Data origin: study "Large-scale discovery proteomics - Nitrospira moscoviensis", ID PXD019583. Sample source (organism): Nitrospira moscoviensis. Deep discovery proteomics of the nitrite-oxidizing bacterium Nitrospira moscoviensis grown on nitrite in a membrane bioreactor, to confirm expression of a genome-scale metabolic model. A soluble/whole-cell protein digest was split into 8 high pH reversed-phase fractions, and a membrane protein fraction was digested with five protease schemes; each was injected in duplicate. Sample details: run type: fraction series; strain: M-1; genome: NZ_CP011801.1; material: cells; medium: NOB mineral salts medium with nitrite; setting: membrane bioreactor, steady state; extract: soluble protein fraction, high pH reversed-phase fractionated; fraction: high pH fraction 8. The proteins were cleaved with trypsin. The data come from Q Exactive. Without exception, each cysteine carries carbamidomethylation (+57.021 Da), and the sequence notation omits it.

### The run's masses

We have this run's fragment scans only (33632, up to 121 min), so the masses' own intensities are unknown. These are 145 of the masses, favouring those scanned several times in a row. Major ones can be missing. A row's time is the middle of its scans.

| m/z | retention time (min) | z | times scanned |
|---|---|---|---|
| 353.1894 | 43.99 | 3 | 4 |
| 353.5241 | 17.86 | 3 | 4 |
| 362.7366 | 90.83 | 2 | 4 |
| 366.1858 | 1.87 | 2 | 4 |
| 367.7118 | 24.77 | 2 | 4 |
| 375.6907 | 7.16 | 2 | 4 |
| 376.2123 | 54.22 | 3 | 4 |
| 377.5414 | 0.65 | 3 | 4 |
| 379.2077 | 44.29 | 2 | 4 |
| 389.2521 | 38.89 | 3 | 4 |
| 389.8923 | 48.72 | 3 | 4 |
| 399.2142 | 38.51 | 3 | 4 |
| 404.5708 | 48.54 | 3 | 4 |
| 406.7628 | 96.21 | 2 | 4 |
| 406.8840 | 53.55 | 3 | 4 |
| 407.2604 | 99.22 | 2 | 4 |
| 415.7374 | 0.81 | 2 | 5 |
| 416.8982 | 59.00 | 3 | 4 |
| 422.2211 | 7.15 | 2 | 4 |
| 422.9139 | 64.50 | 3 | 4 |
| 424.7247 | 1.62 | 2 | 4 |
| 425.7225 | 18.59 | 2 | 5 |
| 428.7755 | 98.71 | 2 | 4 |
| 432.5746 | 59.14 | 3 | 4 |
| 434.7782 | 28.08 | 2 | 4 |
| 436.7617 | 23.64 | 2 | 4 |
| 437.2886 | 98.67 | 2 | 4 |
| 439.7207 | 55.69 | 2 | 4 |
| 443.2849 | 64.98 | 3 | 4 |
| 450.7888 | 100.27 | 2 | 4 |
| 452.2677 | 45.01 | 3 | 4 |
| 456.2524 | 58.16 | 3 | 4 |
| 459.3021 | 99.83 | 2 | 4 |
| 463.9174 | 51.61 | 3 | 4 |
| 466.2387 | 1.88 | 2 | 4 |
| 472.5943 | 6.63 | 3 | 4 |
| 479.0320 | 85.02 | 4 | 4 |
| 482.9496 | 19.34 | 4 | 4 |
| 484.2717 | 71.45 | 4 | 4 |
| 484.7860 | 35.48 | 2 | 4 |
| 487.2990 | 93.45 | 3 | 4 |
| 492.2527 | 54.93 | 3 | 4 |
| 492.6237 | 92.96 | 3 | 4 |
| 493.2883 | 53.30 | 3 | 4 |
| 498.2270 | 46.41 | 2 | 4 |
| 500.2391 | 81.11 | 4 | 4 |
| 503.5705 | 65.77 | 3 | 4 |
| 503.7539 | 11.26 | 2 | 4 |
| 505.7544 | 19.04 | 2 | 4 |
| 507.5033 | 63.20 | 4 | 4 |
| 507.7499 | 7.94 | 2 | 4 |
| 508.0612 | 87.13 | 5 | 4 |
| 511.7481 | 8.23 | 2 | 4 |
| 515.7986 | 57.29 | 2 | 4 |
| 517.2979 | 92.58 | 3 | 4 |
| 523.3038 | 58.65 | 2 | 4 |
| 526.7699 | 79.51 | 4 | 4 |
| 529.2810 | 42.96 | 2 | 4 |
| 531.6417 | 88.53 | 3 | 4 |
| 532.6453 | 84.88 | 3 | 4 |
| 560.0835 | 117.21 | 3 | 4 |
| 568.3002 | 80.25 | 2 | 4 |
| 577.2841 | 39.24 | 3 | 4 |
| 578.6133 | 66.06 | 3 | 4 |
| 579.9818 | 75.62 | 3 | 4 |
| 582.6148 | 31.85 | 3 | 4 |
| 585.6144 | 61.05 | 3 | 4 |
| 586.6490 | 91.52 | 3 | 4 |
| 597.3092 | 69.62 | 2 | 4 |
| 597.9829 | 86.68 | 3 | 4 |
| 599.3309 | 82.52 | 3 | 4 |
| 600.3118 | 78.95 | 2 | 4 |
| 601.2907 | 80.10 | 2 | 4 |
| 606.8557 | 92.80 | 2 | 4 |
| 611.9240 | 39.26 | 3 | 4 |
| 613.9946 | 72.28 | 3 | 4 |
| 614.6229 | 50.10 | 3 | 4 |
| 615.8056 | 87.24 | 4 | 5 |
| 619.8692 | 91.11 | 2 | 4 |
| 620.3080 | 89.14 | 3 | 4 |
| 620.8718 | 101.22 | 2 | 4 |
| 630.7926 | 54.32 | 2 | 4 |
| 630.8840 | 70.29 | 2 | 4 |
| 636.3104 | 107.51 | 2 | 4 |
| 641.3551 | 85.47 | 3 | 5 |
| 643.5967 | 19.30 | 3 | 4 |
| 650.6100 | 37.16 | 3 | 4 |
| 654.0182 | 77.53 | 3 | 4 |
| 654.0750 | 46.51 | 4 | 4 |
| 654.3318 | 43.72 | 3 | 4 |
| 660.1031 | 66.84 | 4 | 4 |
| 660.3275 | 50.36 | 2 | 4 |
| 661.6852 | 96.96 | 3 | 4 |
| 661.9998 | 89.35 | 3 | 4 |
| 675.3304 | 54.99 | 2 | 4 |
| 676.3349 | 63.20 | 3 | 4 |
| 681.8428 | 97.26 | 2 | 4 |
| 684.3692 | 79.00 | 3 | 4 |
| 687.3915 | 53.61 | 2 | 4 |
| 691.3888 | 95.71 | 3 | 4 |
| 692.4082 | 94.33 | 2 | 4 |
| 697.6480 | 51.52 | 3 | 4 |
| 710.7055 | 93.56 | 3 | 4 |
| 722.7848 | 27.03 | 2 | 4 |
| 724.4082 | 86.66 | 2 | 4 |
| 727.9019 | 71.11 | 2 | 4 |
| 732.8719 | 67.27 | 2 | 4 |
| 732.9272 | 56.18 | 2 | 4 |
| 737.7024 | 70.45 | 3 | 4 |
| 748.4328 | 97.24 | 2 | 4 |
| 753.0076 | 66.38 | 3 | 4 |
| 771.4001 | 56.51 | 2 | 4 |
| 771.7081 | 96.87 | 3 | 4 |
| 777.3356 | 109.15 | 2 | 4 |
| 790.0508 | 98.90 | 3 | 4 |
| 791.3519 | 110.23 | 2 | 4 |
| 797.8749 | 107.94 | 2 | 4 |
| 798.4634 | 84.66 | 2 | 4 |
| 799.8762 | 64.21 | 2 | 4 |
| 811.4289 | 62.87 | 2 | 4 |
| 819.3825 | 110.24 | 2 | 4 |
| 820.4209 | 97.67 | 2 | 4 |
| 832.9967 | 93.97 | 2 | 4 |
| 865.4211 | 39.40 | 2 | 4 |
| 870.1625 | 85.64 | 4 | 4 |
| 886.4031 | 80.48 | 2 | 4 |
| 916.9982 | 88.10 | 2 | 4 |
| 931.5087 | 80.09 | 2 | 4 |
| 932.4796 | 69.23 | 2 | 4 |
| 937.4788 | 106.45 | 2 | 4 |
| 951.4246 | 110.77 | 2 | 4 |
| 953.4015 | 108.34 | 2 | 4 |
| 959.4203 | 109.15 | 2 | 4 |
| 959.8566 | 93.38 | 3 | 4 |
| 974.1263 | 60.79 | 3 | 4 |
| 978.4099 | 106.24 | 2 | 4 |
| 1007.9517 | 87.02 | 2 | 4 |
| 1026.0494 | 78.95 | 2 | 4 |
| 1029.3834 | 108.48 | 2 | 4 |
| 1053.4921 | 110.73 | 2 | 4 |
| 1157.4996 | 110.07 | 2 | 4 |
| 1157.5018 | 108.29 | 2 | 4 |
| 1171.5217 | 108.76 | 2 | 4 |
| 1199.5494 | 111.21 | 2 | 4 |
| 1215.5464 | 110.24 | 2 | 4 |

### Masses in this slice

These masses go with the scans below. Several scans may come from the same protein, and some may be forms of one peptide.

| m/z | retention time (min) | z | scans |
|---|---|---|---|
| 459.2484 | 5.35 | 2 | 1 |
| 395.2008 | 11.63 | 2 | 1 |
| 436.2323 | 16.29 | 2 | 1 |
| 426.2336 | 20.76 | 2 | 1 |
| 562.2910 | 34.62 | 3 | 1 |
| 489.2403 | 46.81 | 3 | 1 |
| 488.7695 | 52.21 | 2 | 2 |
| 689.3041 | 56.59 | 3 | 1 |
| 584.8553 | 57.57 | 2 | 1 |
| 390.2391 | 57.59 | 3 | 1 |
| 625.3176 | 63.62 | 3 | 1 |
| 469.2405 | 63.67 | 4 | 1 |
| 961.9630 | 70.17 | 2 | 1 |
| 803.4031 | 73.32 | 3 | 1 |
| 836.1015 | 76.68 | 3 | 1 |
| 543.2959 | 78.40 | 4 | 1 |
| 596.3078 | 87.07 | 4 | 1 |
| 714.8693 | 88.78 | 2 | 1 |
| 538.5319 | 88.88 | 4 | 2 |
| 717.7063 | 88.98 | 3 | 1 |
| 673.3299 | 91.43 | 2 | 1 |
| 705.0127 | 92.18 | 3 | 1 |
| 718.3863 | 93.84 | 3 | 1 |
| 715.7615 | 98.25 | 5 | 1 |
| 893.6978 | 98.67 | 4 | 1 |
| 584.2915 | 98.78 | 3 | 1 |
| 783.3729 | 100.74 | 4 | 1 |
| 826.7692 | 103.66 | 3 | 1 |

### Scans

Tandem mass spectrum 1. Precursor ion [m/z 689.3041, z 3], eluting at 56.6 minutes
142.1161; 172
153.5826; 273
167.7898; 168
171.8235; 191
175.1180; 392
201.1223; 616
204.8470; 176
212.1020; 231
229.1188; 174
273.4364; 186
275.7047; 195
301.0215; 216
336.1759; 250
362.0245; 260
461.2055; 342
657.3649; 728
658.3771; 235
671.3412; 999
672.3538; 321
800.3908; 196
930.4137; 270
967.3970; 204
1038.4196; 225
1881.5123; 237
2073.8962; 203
Plausible peptides:
1. EQDAHWAEAPMEPLGNDR (90%)
Peaks accounted for: 175.12 y1; 336.18 y6 2+; 461.21 y4; 671.34 y6; 800.39 y7; 967.40 b8; 1038.42 b9

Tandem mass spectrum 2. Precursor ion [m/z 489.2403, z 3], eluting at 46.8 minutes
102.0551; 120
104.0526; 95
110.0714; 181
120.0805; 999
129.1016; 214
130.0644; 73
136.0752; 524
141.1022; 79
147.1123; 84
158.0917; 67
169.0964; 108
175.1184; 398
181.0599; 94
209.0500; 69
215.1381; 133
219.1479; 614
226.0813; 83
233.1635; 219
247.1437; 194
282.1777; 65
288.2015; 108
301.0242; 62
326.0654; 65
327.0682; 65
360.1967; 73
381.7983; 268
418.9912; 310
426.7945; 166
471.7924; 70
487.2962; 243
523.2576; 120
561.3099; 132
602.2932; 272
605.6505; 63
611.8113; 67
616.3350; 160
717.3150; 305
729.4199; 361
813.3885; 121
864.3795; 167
Plausible peptides:
1. ENPALQHDWSLR (90%)
Peaks accounted for: 102.06 a1; 110.07 immonium H; 158.09 y1-NH3; 175.12 y1; 226.08 b2-H2O; 288.20 y2; 561.31 y4; 611.81 y10 2+; 813.39 y6

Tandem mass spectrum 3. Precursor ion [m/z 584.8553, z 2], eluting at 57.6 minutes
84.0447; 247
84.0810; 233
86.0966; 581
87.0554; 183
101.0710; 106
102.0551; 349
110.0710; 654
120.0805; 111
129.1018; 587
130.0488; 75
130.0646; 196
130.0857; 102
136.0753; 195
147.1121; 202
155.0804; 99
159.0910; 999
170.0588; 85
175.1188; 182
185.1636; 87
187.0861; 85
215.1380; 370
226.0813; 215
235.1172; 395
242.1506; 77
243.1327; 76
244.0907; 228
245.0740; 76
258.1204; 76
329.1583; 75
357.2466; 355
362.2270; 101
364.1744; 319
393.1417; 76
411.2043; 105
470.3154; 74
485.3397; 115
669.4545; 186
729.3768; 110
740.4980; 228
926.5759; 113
Plausible peptides:
1. ELWAALKPLK (99%)
Peaks accounted for: 84.04 immonium E-H2O; 84.08 immonium K-NH3; 86.10 immonium L/I; 102.06 a1; 129.10 y1-H2O; 130.09 y1-NH3; 147.11 y1; 159.09 immonium W; 215.14 a2; 243.13 b2; 258.12 WA internal; 329.16 WAA internal; 357.25 y3; 411.20 b3-H2O; 485.34 y4; 669.45 y6; 740.50 y7; 926.58 y8

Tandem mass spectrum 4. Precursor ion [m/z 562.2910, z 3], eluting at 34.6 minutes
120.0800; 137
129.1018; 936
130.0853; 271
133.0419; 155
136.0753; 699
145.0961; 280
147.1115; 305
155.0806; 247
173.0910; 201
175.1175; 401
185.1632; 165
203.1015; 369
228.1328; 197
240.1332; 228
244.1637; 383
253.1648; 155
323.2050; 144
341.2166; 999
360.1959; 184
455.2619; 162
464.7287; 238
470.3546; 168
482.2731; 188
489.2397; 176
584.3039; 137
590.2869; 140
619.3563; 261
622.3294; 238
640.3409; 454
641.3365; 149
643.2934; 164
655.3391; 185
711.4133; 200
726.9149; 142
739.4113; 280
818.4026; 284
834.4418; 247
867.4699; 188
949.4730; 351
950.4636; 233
Plausible peptides:
1. IRPDGTVQYAENPPK (99%)
Peaks accounted for: 129.10 y1-H2O; 130.09 y1-NH3; 136.08 immonium Y; 147.11 y1; 175.12 b3-H2O 2+; 228.13 y4 2+; 244.16 y2; 253.16 b2-NH3; 323.21 y3-H2O; 341.22 y3; 455.26 y4; 464.73 y8-H2O 2+; 482.27 b4; 584.30 y5; 622.33 b6-H2O; 640.34 b6; 655.34 y6; 711.41 a7; 739.41 b7; 818.40 y7; 867.47 b8

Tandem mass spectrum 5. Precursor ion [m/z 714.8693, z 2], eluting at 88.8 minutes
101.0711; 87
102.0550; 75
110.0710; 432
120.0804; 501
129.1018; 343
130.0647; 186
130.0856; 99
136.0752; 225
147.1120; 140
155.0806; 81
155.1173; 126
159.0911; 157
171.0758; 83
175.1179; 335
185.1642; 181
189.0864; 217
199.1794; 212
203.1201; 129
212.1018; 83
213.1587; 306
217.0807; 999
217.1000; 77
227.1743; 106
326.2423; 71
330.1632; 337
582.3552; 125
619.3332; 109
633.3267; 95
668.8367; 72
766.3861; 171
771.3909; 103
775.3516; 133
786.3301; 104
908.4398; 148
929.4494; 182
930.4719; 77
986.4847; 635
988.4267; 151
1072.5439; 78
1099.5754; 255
Plausible peptides:
1. SELIGYFTELTR (90%)
Peaks accounted for: 102.06 immonium E; 120.08 immonium F; 136.08 immonium Y; 175.12 y1; 189.09 a2; 199.18 LI-CO internal; 217.08 b2; 227.17 LI internal; 330.16 b3; 619.33 y5; 986.48 y8; 1099.58 y9

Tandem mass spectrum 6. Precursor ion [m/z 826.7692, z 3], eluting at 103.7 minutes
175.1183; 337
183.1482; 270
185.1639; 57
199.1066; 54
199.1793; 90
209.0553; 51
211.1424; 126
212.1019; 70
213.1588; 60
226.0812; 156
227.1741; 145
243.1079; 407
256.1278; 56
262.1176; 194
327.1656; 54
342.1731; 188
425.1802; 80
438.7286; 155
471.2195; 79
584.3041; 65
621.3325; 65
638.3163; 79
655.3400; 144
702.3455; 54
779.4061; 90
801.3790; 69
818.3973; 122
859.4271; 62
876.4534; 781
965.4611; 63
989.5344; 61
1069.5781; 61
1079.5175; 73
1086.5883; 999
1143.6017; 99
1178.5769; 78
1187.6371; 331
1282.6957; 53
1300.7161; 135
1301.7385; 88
Plausible peptides:
1. NQVELAYFNVLTPLPGTALFDR (99%)
Peaks accounted for: 175.12 y1; 183.15 PL-CO internal; 185.16 VL-CO internal; 199.11 TP internal; 211.14 PL internal; 213.16 VL internal; 226.08 b2-NH3; 243.11 b2; 256.13 PGT internal; 262.12 FN internal; 327.17 PGTA internal; 342.17 b3; 425.18 YFN internal; 438.73 y8 2+; 471.22 b4; 584.30 b5; 621.33 y5; 638.32 b6-NH3; 655.34 b6; 779.41 y7; 801.38 b7-NH3; 818.40 b7; 859.43 y8-NH3; 876.45 y8; 965.46 b8; 989.53 y9; 1069.58 y10-NH3; 1079.52 b9; 1086.59 y10; 1178.58 b10; 1187.64 y11; 1282.70 y12-H2O; 1300.72 y12

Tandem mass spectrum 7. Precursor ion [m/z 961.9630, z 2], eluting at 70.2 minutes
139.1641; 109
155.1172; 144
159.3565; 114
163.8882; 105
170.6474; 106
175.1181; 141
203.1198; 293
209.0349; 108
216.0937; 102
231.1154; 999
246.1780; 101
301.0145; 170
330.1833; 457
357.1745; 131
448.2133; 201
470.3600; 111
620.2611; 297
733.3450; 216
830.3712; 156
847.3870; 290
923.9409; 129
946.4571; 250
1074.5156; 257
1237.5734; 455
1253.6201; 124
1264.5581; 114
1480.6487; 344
Plausible peptides:
1. VMVINEYQVNLGDESGR (99%)
Peaks accounted for: 175.12 y1; 203.12 a2; 231.12 b2; 330.18 b3; 357.17 INE internal; 448.21 y4; 620.26 y6; 733.35 y7; 847.39 y8; 946.46 y9; 1074.52 y10; 1237.57 y11; 1480.65 y13

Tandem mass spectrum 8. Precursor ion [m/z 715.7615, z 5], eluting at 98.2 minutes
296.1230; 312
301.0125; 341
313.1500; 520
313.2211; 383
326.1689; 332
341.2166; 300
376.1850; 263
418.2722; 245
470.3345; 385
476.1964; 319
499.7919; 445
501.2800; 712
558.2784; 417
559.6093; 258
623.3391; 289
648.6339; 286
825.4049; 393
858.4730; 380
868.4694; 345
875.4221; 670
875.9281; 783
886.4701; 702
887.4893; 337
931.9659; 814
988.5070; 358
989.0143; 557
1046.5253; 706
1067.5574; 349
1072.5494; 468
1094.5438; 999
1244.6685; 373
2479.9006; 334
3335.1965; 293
Plausible peptides:
1. EYLRPNLWPNTPDILTEYLQHGGRPAFMSR via the M+3 peak (55%)
Peaks accounted for: 313.15 PNT internal; 326.17 PDI internal; 558.28 y10 2+; 858.47 a7; 868.47 b7-H2O; 875.42 y15 2+; 875.93 y15 2+ 13C; 886.47 b7; 931.97 y16 2+; 988.51 y17 2+; 989.01 y17 2+ 13C; 1072.55 b8; 1094.54 y19 2+

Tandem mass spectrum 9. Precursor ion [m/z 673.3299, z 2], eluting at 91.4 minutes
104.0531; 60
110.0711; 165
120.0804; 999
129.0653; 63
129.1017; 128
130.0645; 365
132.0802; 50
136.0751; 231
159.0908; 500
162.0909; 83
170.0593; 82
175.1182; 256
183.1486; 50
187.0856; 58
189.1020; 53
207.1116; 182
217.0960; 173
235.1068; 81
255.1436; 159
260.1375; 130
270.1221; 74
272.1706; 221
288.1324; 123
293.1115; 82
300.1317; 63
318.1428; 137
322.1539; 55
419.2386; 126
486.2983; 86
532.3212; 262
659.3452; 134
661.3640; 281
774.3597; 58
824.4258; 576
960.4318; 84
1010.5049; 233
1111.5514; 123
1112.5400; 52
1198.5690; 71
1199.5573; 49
Plausible peptides:
1. FSTWYELFPR (99%)
Peaks accounted for: 120.08 immonium F; 136.08 immonium Y; 159.09 immonium W; 175.12 y1; 207.11 a2; 217.10 b2-H2O; 235.11 b2; 255.14 y2-NH3; 260.14 TW-CO internal; 270.12 TW-H2O internal; 272.17 y2; 288.13 TW internal; 293.11 YE internal; 318.14 b3-H2O; 419.24 y3; 532.32 y4; 661.36 y5; 824.43 y6; 1010.50 y7; 1111.55 y8

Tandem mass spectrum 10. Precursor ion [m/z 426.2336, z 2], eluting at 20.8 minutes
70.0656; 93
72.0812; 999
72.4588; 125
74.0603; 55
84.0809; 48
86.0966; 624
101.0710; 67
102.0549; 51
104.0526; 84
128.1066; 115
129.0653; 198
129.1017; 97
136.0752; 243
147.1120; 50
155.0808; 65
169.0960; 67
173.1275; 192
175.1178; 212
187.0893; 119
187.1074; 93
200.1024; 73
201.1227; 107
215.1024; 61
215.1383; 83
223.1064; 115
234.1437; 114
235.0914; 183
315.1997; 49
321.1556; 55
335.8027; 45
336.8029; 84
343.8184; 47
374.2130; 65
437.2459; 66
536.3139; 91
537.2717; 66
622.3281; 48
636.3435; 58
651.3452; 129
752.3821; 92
Plausible peptides:
1. VTDVVYR (99%)
Peaks accounted for: 72.08 immonium V; 74.06 immonium T; 136.08 immonium Y; 173.13 a2; 175.12 y1; 187.11 DV-CO internal; 201.12 b2; 215.10 DV internal; 321.16 y2-NH3; 437.25 y3; 536.31 y4; 651.35 y5; 752.38 y6

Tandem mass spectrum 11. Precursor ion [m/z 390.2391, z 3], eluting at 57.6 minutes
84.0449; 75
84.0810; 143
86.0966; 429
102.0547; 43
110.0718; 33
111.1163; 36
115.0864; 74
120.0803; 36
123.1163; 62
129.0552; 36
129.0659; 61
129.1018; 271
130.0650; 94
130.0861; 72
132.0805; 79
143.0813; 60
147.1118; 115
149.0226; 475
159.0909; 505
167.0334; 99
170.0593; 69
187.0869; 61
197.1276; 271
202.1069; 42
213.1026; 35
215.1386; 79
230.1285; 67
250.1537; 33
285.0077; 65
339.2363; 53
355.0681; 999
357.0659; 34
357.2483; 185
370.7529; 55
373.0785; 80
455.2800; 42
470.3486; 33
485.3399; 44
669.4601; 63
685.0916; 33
The same neutral mass as scan 3, at another charge and at about the same time. The peaks in common include scan 3's y1, y3, y4 and y6.
Plausible peptides:
1. ELWAALKPLK (99%)
Peaks accounted for: 84.04 immonium E-H2O; 84.08 immonium K-NH3; 86.10 immonium L/I; 102.05 a1; 129.10 y1-H2O; 130.09 y1-NH3; 147.11 y1; 159.09 immonium W; 215.14 a2; 339.24 y3-H2O; 357.25 y3; 370.75 y7 2+; 455.28 y8-NH3 2+; 485.34 y4; 669.46 y6

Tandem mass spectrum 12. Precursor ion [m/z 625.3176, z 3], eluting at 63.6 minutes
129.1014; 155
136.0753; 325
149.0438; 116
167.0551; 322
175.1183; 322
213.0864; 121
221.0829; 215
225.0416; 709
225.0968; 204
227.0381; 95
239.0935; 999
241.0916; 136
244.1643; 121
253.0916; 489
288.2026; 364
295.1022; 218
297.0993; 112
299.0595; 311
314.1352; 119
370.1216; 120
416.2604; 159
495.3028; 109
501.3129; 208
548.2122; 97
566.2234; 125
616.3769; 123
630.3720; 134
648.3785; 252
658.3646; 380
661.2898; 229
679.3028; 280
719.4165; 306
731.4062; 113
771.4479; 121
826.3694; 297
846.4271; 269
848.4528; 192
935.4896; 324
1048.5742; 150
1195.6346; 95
Plausible peptides:
1. DHPDTIFLSEAFTRPK (99%)
Peaks accounted for: 129.10 y1-H2O; 225.10 a2; 244.16 y2; 253.09 b2; 314.14 PDT internal; 501.31 y4; 548.21 b5-H2O; 566.22 b5; 630.37 y5-H2O; 648.38 y5; 661.29 b6-H2O; 679.30 b6; 719.42 y6; 826.37 b7; 848.45 y7; 935.49 y8; 1048.57 y9; 1195.63 y10
Apparently also in the isolation window: RIPAGYIGTVDDTVAAVR, charge 3, m/z 625.34; its peaks: 175.12 y1; 416.26 y4; 495.30 b5; 616.38 y6; 658.36 b6; 731.41 y7; 771.45 b7; 846.43 y8

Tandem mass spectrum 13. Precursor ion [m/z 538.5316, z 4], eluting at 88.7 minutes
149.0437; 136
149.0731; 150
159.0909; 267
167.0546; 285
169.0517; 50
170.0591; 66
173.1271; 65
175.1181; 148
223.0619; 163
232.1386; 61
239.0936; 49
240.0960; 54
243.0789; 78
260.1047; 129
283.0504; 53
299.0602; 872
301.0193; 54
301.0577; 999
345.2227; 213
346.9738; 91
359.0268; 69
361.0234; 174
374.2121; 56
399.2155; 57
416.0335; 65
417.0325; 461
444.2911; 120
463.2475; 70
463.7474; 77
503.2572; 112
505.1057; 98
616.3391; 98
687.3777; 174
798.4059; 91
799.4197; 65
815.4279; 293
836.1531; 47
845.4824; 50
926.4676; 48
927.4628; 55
Plausible peptides:
1. VDNPHTKPFGLWEWVIGR (60%)
Peaks accounted for: 159.09 immonium W; 175.12 y1; 232.14 y2; 345.22 y3; 444.29 y4

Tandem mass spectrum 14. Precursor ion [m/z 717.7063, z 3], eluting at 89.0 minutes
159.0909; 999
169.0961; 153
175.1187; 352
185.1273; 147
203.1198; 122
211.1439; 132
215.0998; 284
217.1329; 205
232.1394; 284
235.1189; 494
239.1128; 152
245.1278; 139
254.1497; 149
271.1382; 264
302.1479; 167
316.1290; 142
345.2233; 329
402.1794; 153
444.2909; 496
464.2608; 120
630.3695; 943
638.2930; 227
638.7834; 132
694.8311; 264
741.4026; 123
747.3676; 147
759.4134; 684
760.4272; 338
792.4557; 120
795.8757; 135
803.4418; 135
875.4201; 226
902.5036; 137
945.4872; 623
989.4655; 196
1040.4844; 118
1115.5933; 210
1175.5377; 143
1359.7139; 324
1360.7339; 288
Plausible peptides:
1. VDNPHTKPFGLWEWVIGR (99%)
Peaks accounted for: 159.09 immonium W; 175.12 y1; 215.10 b2; 217.13 PF-CO internal; 232.14 y2; 235.12 PH internal; 239.11 HT internal; 245.13 PF internal; 302.15 PFG internal; 316.13 WE internal; 345.22 y3; 444.29 y4; 464.26 PHTK internal; 630.37 y5; 741.40 y6-H2O; 759.41 y6; 945.49 y7; 1115.59 y9; 1359.71 y11

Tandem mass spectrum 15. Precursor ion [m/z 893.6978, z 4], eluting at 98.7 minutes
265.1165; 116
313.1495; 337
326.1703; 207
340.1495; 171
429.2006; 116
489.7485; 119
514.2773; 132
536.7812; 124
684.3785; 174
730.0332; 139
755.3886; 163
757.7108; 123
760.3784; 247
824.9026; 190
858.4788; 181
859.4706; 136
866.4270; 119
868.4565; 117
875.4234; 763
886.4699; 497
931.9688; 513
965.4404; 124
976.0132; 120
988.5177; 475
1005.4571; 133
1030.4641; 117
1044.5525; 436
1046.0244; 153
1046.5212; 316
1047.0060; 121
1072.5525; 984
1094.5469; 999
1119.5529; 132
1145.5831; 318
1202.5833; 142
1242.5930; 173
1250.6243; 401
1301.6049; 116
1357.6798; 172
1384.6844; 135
Plausible peptides:
1. EYLRPNLWPNTPDILTEYLQHGGRPAFMSR (90%)
Peaks accounted for: 265.12 a2; 313.15 PNT internal; 326.17 PDI internal; 489.75 y9 2+; 536.78 b8 2+; 730.03 y19 3+; 755.39 b6-H2O; 760.38 y13 2+; 824.90 y14 2+; 858.48 a7; 866.43 y15-H2O 2+; 868.46 b7-H2O; 875.42 y15 2+; 886.47 b7; 931.97 y16 2+; 988.52 y17 2+; 1044.55 a8; 1046.02 y18 2+; 1046.52 y18 2+ 13C; 1072.55 b8; 1094.55 y19 2+; 1250.62 y22 2+; 1384.68 b11

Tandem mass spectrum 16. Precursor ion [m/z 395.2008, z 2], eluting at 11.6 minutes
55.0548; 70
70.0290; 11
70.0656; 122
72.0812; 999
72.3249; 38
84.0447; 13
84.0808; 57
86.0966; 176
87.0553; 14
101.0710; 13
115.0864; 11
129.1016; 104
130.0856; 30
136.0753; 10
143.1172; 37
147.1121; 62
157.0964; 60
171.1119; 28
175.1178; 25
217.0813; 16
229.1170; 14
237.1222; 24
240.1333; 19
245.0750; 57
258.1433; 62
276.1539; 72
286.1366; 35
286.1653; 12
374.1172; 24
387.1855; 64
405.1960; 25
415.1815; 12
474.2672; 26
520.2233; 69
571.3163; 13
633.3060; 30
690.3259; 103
Plausible peptides:
1. VGIDEEK (99%)
Peaks accounted for: 72.08 immonium V; 84.04 immonium E-H2O; 84.08 immonium K-NH3; 86.10 immonium L/I; 129.10 a2; 130.09 y1-NH3; 143.12 GI-CO internal; 147.11 y1; 157.10 b2; 171.11 GI internal; 217.08 DE-CO internal; 229.12 ID internal; 245.08 DE internal; 258.14 y2-H2O; 276.15 y2; 286.14 GID internal; 374.12 DEE internal; 387.19 y3-H2O; 405.20 y3; 415.18 GIDE internal; 520.22 y4; 633.31 y5; 690.33 y6

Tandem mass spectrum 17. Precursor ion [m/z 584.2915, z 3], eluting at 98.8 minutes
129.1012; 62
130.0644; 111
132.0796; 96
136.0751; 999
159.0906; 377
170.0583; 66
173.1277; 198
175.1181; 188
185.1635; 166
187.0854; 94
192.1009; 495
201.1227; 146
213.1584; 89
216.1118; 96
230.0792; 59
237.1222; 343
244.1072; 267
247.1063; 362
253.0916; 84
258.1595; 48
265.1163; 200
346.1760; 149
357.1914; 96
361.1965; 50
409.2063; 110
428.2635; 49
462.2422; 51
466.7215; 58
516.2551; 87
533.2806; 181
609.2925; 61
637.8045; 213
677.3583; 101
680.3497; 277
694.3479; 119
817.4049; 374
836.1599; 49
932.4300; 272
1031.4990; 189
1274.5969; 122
Plausible peptides:
1. YTVLGWVDHFATWR (99%)
Peaks accounted for: 136.08 immonium Y; 159.09 immonium W; 173.13 TV-CO internal; 175.12 y1; 185.16 VL-CO internal; 201.12 TV internal; 213.16 VL internal; 216.11 GW-CO internal; 237.12 a2; 244.11 GW internal; 247.11 b2-H2O; 253.09 DH internal; 265.12 b2; 346.18 b3-H2O; 357.19 LGW internal; 361.20 y2; 409.21 y6 2+; 462.24 y3; 466.72 y7 2+; 516.26 y8 2+; 533.28 y4; 609.29 y9 2+; 637.80 y10 2+; 680.35 y5; 694.35 y11 2+; 817.40 y6; 932.43 y7; 1031.50 y8; 1274.60 y10

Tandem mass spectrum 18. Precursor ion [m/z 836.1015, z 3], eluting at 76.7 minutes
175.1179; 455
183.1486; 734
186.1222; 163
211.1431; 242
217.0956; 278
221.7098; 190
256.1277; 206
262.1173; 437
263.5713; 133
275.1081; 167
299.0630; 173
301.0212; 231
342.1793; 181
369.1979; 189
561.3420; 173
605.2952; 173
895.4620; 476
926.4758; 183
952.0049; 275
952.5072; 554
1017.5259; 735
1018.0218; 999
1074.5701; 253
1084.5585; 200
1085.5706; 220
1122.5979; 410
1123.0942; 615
Plausible peptides: no peptide assigned

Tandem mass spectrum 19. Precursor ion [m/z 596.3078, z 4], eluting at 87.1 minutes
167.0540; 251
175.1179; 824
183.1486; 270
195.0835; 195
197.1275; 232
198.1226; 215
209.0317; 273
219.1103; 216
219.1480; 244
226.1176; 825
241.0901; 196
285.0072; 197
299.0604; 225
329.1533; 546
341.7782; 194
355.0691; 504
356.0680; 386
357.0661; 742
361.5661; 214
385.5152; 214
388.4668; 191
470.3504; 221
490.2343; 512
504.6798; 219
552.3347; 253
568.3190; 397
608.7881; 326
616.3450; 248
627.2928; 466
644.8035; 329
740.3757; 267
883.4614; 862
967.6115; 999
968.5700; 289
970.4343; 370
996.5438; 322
Plausible peptides:
1. IRVGIDDGGIVAFVDDLHNSNR (90%)
Peaks accounted for: 175.12 y1; 490.23 y4; 608.79 y10 2+; 627.29 y5; 740.38 y6; 883.46 b9; 970.43 y8; 996.54 b10

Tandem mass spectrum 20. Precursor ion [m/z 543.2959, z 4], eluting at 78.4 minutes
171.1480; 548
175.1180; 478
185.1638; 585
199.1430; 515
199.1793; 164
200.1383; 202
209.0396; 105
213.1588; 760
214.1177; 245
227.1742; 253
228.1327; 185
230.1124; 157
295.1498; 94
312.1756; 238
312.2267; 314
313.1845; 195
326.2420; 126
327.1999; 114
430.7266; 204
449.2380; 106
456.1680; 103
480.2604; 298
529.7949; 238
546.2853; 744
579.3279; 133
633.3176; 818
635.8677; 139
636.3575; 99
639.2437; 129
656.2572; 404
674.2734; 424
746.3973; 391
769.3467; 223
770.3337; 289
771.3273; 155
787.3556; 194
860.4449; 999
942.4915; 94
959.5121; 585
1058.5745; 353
Plausible peptides:
1. QTADGSNLILVVVNLSPHHR (99%)
Peaks accounted for: 171.15 VV-CO internal; 175.12 y1; 185.16 LV-CO internal; 199.14 VV internal; 199.18 LI-CO internal; 200.14 NL-CO internal; 213.16 LV internal; 214.12 VN internal; 227.17 LI internal; 228.13 NL internal; 230.11 b2; 295.15 y2-NH3; 312.18 y2; 312.23 LVV internal; 313.18 VVN internal; 326.24 ILV internal; 327.20 VNL internal; 430.73 y7 2+; 449.24 y3; 456.17 b5-NH3; 480.26 y8 2+; 529.79 y9 2+; 546.29 y4; 579.33 y10 2+; 633.32 y5; 635.87 y11 2+; 656.26 b7-H2O; 674.27 b7; 746.40 y6; 769.35 b8-H2O; 770.33 b8-NH3; 787.36 b8; 860.44 y7; 942.49 y8-NH3; 959.51 y8; 1058.57 y9

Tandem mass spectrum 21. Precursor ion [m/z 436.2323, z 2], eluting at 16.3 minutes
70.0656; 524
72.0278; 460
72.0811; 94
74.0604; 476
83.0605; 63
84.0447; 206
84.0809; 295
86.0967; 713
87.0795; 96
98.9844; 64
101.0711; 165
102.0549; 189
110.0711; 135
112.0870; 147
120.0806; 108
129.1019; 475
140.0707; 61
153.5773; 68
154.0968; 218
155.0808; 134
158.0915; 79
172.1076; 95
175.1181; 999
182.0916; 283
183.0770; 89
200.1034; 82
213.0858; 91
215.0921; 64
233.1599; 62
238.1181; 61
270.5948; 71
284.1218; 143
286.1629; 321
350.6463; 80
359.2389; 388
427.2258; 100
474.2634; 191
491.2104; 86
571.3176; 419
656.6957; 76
Plausible peptides:
1. QATPDALR (99%)
Peaks accounted for: 70.07 immonium P; 74.06 immonium T; 84.04 immonium Q-NH3; 86.10 immonium L/I; 101.07 a1; 112.09 immonium R-NH3; 158.09 y1-NH3; 172.11 a2; 175.12 y1; 182.09 b2-H2O; 183.08 b2-NH3; 200.10 b2; 213.09 PD internal; 284.12 b3-NH3; 286.16 y5 2+; 359.24 y3; 427.23 precursor-H2O 2+; 474.26 y4; 571.32 y5

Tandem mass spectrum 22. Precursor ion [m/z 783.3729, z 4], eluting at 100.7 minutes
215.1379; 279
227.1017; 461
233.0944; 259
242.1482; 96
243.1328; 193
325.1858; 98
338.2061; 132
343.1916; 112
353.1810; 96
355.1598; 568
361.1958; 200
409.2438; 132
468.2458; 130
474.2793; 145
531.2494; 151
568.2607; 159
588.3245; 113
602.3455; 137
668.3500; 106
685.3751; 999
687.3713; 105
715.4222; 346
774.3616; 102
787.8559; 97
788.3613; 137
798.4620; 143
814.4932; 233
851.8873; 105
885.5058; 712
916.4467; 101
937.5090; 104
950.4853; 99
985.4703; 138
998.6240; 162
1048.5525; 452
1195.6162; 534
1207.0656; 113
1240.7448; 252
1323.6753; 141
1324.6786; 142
Plausible peptides:
1. MTPEQLQEGFHWANHQFYSLPNIWR via the M+1 peak (90%)
Peaks accounted for: 227.10 PE internal; 233.09 b2; 242.15 QL internal; 325.19 LPN internal; 343.19 y5 2+; 355.16 PEQ internal; 361.20 y2; 468.25 PEQL internal; 474.28 y3; 588.32 y4; 668.35 y5-NH3; 685.38 y5; 798.46 y6; 916.45 y14 2+; 1048.55 y8; 1195.62 y9; 1207.07 y19-NH3 2+; 1323.68 y10; 1324.68 y10 13C

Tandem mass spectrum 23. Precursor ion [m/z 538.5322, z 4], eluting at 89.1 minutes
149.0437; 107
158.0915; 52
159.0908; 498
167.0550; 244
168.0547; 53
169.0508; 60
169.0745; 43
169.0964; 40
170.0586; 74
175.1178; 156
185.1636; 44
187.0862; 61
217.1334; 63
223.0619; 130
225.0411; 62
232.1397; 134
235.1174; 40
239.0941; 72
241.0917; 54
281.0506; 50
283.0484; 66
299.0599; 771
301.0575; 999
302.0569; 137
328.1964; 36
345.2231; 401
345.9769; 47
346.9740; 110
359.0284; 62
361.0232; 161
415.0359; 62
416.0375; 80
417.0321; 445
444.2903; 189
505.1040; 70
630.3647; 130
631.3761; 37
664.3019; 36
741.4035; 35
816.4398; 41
The same neutral mass as scan 14, at another charge and at about the same time. Recurring here: that scan's y1, y2, y3, y4 and y5.
Plausible peptides:
1. VDNPHTKPFGLWEWVIGR (90%)
Peaks accounted for: 158.09 y1-NH3; 159.09 immonium W; 175.12 y1; 232.14 y2; 328.20 y3-NH3; 345.22 y3; 444.29 y4; 630.36 y5; 664.30 b6; 741.40 y6-H2O

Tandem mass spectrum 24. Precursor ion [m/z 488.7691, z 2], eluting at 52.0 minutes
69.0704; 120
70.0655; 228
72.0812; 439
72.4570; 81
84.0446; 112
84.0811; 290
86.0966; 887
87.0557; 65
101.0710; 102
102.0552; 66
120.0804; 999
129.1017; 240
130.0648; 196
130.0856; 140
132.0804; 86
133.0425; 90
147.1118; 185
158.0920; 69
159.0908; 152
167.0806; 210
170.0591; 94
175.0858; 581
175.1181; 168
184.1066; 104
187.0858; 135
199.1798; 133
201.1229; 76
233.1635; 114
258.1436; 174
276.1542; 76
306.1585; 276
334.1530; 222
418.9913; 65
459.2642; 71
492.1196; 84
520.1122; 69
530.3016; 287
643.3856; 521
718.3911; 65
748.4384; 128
Plausible peptides:
1. FWIAQGVR (99%)
Peaks accounted for: 72.08 immonium V; 84.04 immonium Q-NH3; 86.10 immonium L/I; 101.07 immonium Q; 120.08 immonium F; 158.09 y1-NH3; 159.09 immonium W; 175.12 y1; 306.16 a2; 334.15 b2; 459.26 y4; 530.30 y5; 643.39 y6

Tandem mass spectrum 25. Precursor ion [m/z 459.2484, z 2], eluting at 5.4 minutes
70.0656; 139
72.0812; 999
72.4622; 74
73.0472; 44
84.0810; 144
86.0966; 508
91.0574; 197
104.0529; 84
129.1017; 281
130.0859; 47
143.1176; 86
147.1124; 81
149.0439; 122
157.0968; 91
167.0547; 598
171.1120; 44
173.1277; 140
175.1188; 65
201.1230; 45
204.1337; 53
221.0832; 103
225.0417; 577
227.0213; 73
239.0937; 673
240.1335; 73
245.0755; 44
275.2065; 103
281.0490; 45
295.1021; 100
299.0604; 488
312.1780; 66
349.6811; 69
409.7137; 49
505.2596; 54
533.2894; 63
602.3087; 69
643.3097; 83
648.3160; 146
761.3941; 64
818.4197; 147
Compared with scan 16, the neutral mass is about 128.10 Da heavier. Shared peaks include scan 16's b2 and y1. Moved by the same mass: that scan's y3 to 533.29 (y4 here), y4 to 648.32 (y5 here), y5 to 761.39 (y6 here), y6 to 818.42 (y7 here).
Plausible peptides:
1. VGIDEEKK (99%)
Peaks accounted for: 72.08 immonium V; 84.08 immonium K-NH3; 86.10 immonium L/I; 129.10 a2; 130.09 y1-NH3; 147.11 y1; 157.10 b2; 275.21 y2; 409.71 y7 2+; 533.29 y4; 648.32 y5; 761.39 y6; 818.42 y7

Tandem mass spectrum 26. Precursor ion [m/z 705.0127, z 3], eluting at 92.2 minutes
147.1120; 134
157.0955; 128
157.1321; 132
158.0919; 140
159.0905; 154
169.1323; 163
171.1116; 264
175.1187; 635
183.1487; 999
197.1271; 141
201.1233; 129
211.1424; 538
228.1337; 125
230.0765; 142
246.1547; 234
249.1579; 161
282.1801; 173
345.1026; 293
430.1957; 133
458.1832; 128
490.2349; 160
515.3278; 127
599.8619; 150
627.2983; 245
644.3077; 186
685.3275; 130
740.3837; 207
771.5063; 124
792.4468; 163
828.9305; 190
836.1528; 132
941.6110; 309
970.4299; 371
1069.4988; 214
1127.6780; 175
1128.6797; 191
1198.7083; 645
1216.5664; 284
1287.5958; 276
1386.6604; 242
Relative to scan 19, this peptide measures about 269.19 Da lighter. The peaks in common include scan 19's y1, y4, y5, y6 and y8.
Plausible peptides:
1. VGIDDGGIVAFVDDLHNSNR (99%)
Peaks accounted for: 157.10 b2; 158.09 y1-NH3; 175.12 y1; 228.13 GGI internal; 230.08 DGG internal; 345.10 DDGG internal; 490.23 y4; 627.30 y5; 644.31 y11 2+; 685.33 y12-NH3 2+; 740.38 y6; 970.43 y8; 1069.50 y9; 1216.57 y10; 1287.60 y11; 1386.66 y12

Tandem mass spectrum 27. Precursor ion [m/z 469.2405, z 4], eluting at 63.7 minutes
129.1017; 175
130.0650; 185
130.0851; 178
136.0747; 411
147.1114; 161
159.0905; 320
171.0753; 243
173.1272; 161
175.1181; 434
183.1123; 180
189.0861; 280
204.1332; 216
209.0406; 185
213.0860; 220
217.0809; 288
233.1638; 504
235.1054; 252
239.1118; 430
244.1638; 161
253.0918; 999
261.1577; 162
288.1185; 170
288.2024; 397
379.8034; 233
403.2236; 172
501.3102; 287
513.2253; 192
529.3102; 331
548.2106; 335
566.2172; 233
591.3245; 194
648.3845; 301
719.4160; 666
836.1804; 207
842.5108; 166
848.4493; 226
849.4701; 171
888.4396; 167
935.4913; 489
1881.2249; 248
The same neutral mass as scan 12, in a different charge state and at about the same time. Recurring here: scan 12's b2, b5, y2, y4, y5, y6, y7 and y8.
Plausible peptides:
1. DHPDTIFLSEAFTRPK (99%)
Peaks accounted for: 129.10 y1-H2O; 130.09 y1-NH3; 147.11 y1; 244.16 y2; 253.09 b2; 288.12 SEA internal; 501.31 y4; 548.21 b5-H2O; 566.22 b5; 648.38 y5; 719.42 y6; 848.45 y7; 935.49 y8

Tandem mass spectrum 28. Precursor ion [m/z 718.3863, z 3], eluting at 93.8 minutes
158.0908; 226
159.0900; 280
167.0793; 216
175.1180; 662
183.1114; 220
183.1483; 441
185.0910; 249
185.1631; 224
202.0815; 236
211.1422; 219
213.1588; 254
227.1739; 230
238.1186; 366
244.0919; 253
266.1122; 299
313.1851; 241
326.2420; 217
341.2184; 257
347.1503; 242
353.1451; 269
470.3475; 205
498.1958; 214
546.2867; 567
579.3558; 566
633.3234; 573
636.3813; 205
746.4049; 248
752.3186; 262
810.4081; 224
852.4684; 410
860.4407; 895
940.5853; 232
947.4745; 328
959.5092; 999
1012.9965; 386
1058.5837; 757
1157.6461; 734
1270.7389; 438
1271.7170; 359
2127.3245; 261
Compared with scan 20, the neutral mass is about 17.02 Da lighter. Recurring here: scan 20's y1, y4, y5, y6, y7, y8 and y9.
Plausible peptides:
1. [-17.0265]-QTADGSNLILVVVNLSPHHR (90%)
Peaks accounted for: 158.09 y1-NH3; 175.12 y1; 185.09 a2; 185.16 LV-CO internal; 202.08 SN internal; 213.16 LV internal; 227.17 LI internal; 244.09 ADG internal; 266.11 b3-H2O; 313.19 VVN internal; 326.24 ILV internal; 341.22 NLI internal; 546.29 y4; 633.32 y5; 746.40 y6; 752.32 b8-H2O; 860.44 y7; 959.51 y8; 1058.58 y9; 1157.65 y10; 1270.74 y11

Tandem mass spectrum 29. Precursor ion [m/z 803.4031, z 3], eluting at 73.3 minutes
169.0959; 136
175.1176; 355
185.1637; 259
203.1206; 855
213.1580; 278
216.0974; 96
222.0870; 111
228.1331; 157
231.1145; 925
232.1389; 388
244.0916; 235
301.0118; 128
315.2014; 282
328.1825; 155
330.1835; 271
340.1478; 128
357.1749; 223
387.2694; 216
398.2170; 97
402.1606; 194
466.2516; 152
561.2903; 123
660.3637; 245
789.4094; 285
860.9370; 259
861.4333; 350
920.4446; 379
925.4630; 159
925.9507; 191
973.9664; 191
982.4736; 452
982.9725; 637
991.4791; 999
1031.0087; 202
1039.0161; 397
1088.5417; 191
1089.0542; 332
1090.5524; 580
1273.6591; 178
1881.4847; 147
Plausible peptides:
1. VMVINEYQVNLGDESGRDLVR via the M+2 peak (90%)
Peaks accounted for: 175.12 y1; 203.12 a2; 231.11 b2; 330.18 b3; 357.17 INE internal; 387.27 y3; 466.25 y8 2+; 860.94 y15 2+; 861.43 y15 2+ 13C; 925.46 y16 2+; 973.97 y17-NH3 2+; 982.47 y17 2+; 982.97 y17 2+ 13C; 1039.02 y18 2+; 1088.54 y19 2+

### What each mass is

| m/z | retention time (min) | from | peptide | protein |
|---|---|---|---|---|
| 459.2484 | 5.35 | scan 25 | VGIDEEKK | nusA |
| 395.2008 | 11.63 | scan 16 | VGIDEEK | nusA |
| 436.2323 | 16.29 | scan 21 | QATPDALR | Radical SAM (Modular protein) (A0A0K2G7C9) |
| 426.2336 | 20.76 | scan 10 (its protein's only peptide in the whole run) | VTDVVYR | Uncharacterized protein (A0A0K2GDC0) (rests on one peptide) |
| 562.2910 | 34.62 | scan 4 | IRPDGTVQYAENPPK | glgE |
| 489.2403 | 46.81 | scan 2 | ENPALQHDWSLR | glgE |
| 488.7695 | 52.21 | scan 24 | FWIAQGVR | glgE |
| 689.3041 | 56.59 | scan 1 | EQDAHWAEAPMEPLGNDR | glgE |
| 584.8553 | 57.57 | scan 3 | ELWAALKPLK | Radical SAM (Modular protein) (A0A0K2G7C9) |
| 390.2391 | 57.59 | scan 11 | ELWAALKPLK | Radical SAM (Modular protein) (A0A0K2G7C9) |
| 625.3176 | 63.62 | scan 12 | DHPDTIFLSEAFTRPK | glgE |
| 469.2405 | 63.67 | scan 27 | DHPDTIFLSEAFTRPK | glgE |
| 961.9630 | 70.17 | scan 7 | VMVINEYQVNLGDESGR | Putative Fe(2+)-trafficking protein YggX (A0A0K2GB59) |
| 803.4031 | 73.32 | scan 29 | VMVINEYQVNLGDESGRDLVR via the M+2 peak | Putative Fe(2+)-trafficking protein YggX (A0A0K2GB59) |
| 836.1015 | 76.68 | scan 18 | not assigned | - |
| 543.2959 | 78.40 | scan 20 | QTADGSNLILVVVNLSPHHR | glgE |
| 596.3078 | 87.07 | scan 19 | IRVGIDDGGIVAFVDDLHNSNR | Radical SAM (Modular protein) (A0A0K2G7C9) |
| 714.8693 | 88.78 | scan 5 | SELIGYFTELTR | glgE |
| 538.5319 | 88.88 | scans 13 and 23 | VDNPHTKPFGLWEWVIGR | glgE |
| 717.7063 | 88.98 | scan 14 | VDNPHTKPFGLWEWVIGR | glgE |
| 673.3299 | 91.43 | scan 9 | FSTWYELFPR | glgE |
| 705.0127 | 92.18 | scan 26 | VGIDDGGIVAFVDDLHNSNR | Radical SAM (Modular protein) (A0A0K2G7C9) |
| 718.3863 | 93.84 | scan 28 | [-17.0265]-QTADGSNLILVVVNLSPHHR | glgE |
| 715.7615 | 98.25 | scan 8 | EYLRPNLWPNTPDILTEYLQHGGRPAFMSR via the M+3 peak (uncertain) | glgE, if the peptide is right |
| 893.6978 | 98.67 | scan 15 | EYLRPNLWPNTPDILTEYLQHGGRPAFMSR | glgE |
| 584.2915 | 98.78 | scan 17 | YTVLGWVDHFATWR | glgE |
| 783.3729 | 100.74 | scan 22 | MTPEQLQEGFHWANHQFYSLPNIWR via the M+1 peak | Radical SAM (Modular protein) (A0A0K2G7C9) |
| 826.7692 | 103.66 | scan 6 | NQVELAYFNVLTPLPGTALFDR | Radical SAM (Modular protein) (A0A0K2G7C9) |

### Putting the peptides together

- Scans 1, 2, 4, 5, 9, 12, 14, 15, 17, 20, 23, 24, 27 and 28: 11 peptides of Alpha-1,4-glucan:maltose-1-phosphate maltosyltransferase (glgE, A0A0K2GI06). These scans cover residues 57-74, 89-102, 198-207, 328-342, 370-377, 381-398, 402-417, 441-452, 457-486, 551-562 and 577-596 of its 664 residues. Scans 8 and 13 may belong here too.
- Scans 3, 6, 11, 19, 21, 22 and 26: 6 peptides of Radical SAM (Modular protein) (NITMOv2_0404, A0A0K2G7C9). These scans cover residues 251-272, 277-286, 380-401, 428-452 and 582-589 of its 637 residues.
- Scans 7 and 29: 2 peptides of Putative Fe(2+)-trafficking protein YggX (NITMOv2_1765, A0A0K2GB59). These scans cover residues 46-66 of its 93 residues.
- Scans 16 and 25: 2 peptides of Transcription termination/antitermination protein NusA (nusA, A0A0K2GIS2). These scans cover residues 295-302 of its 389 residues.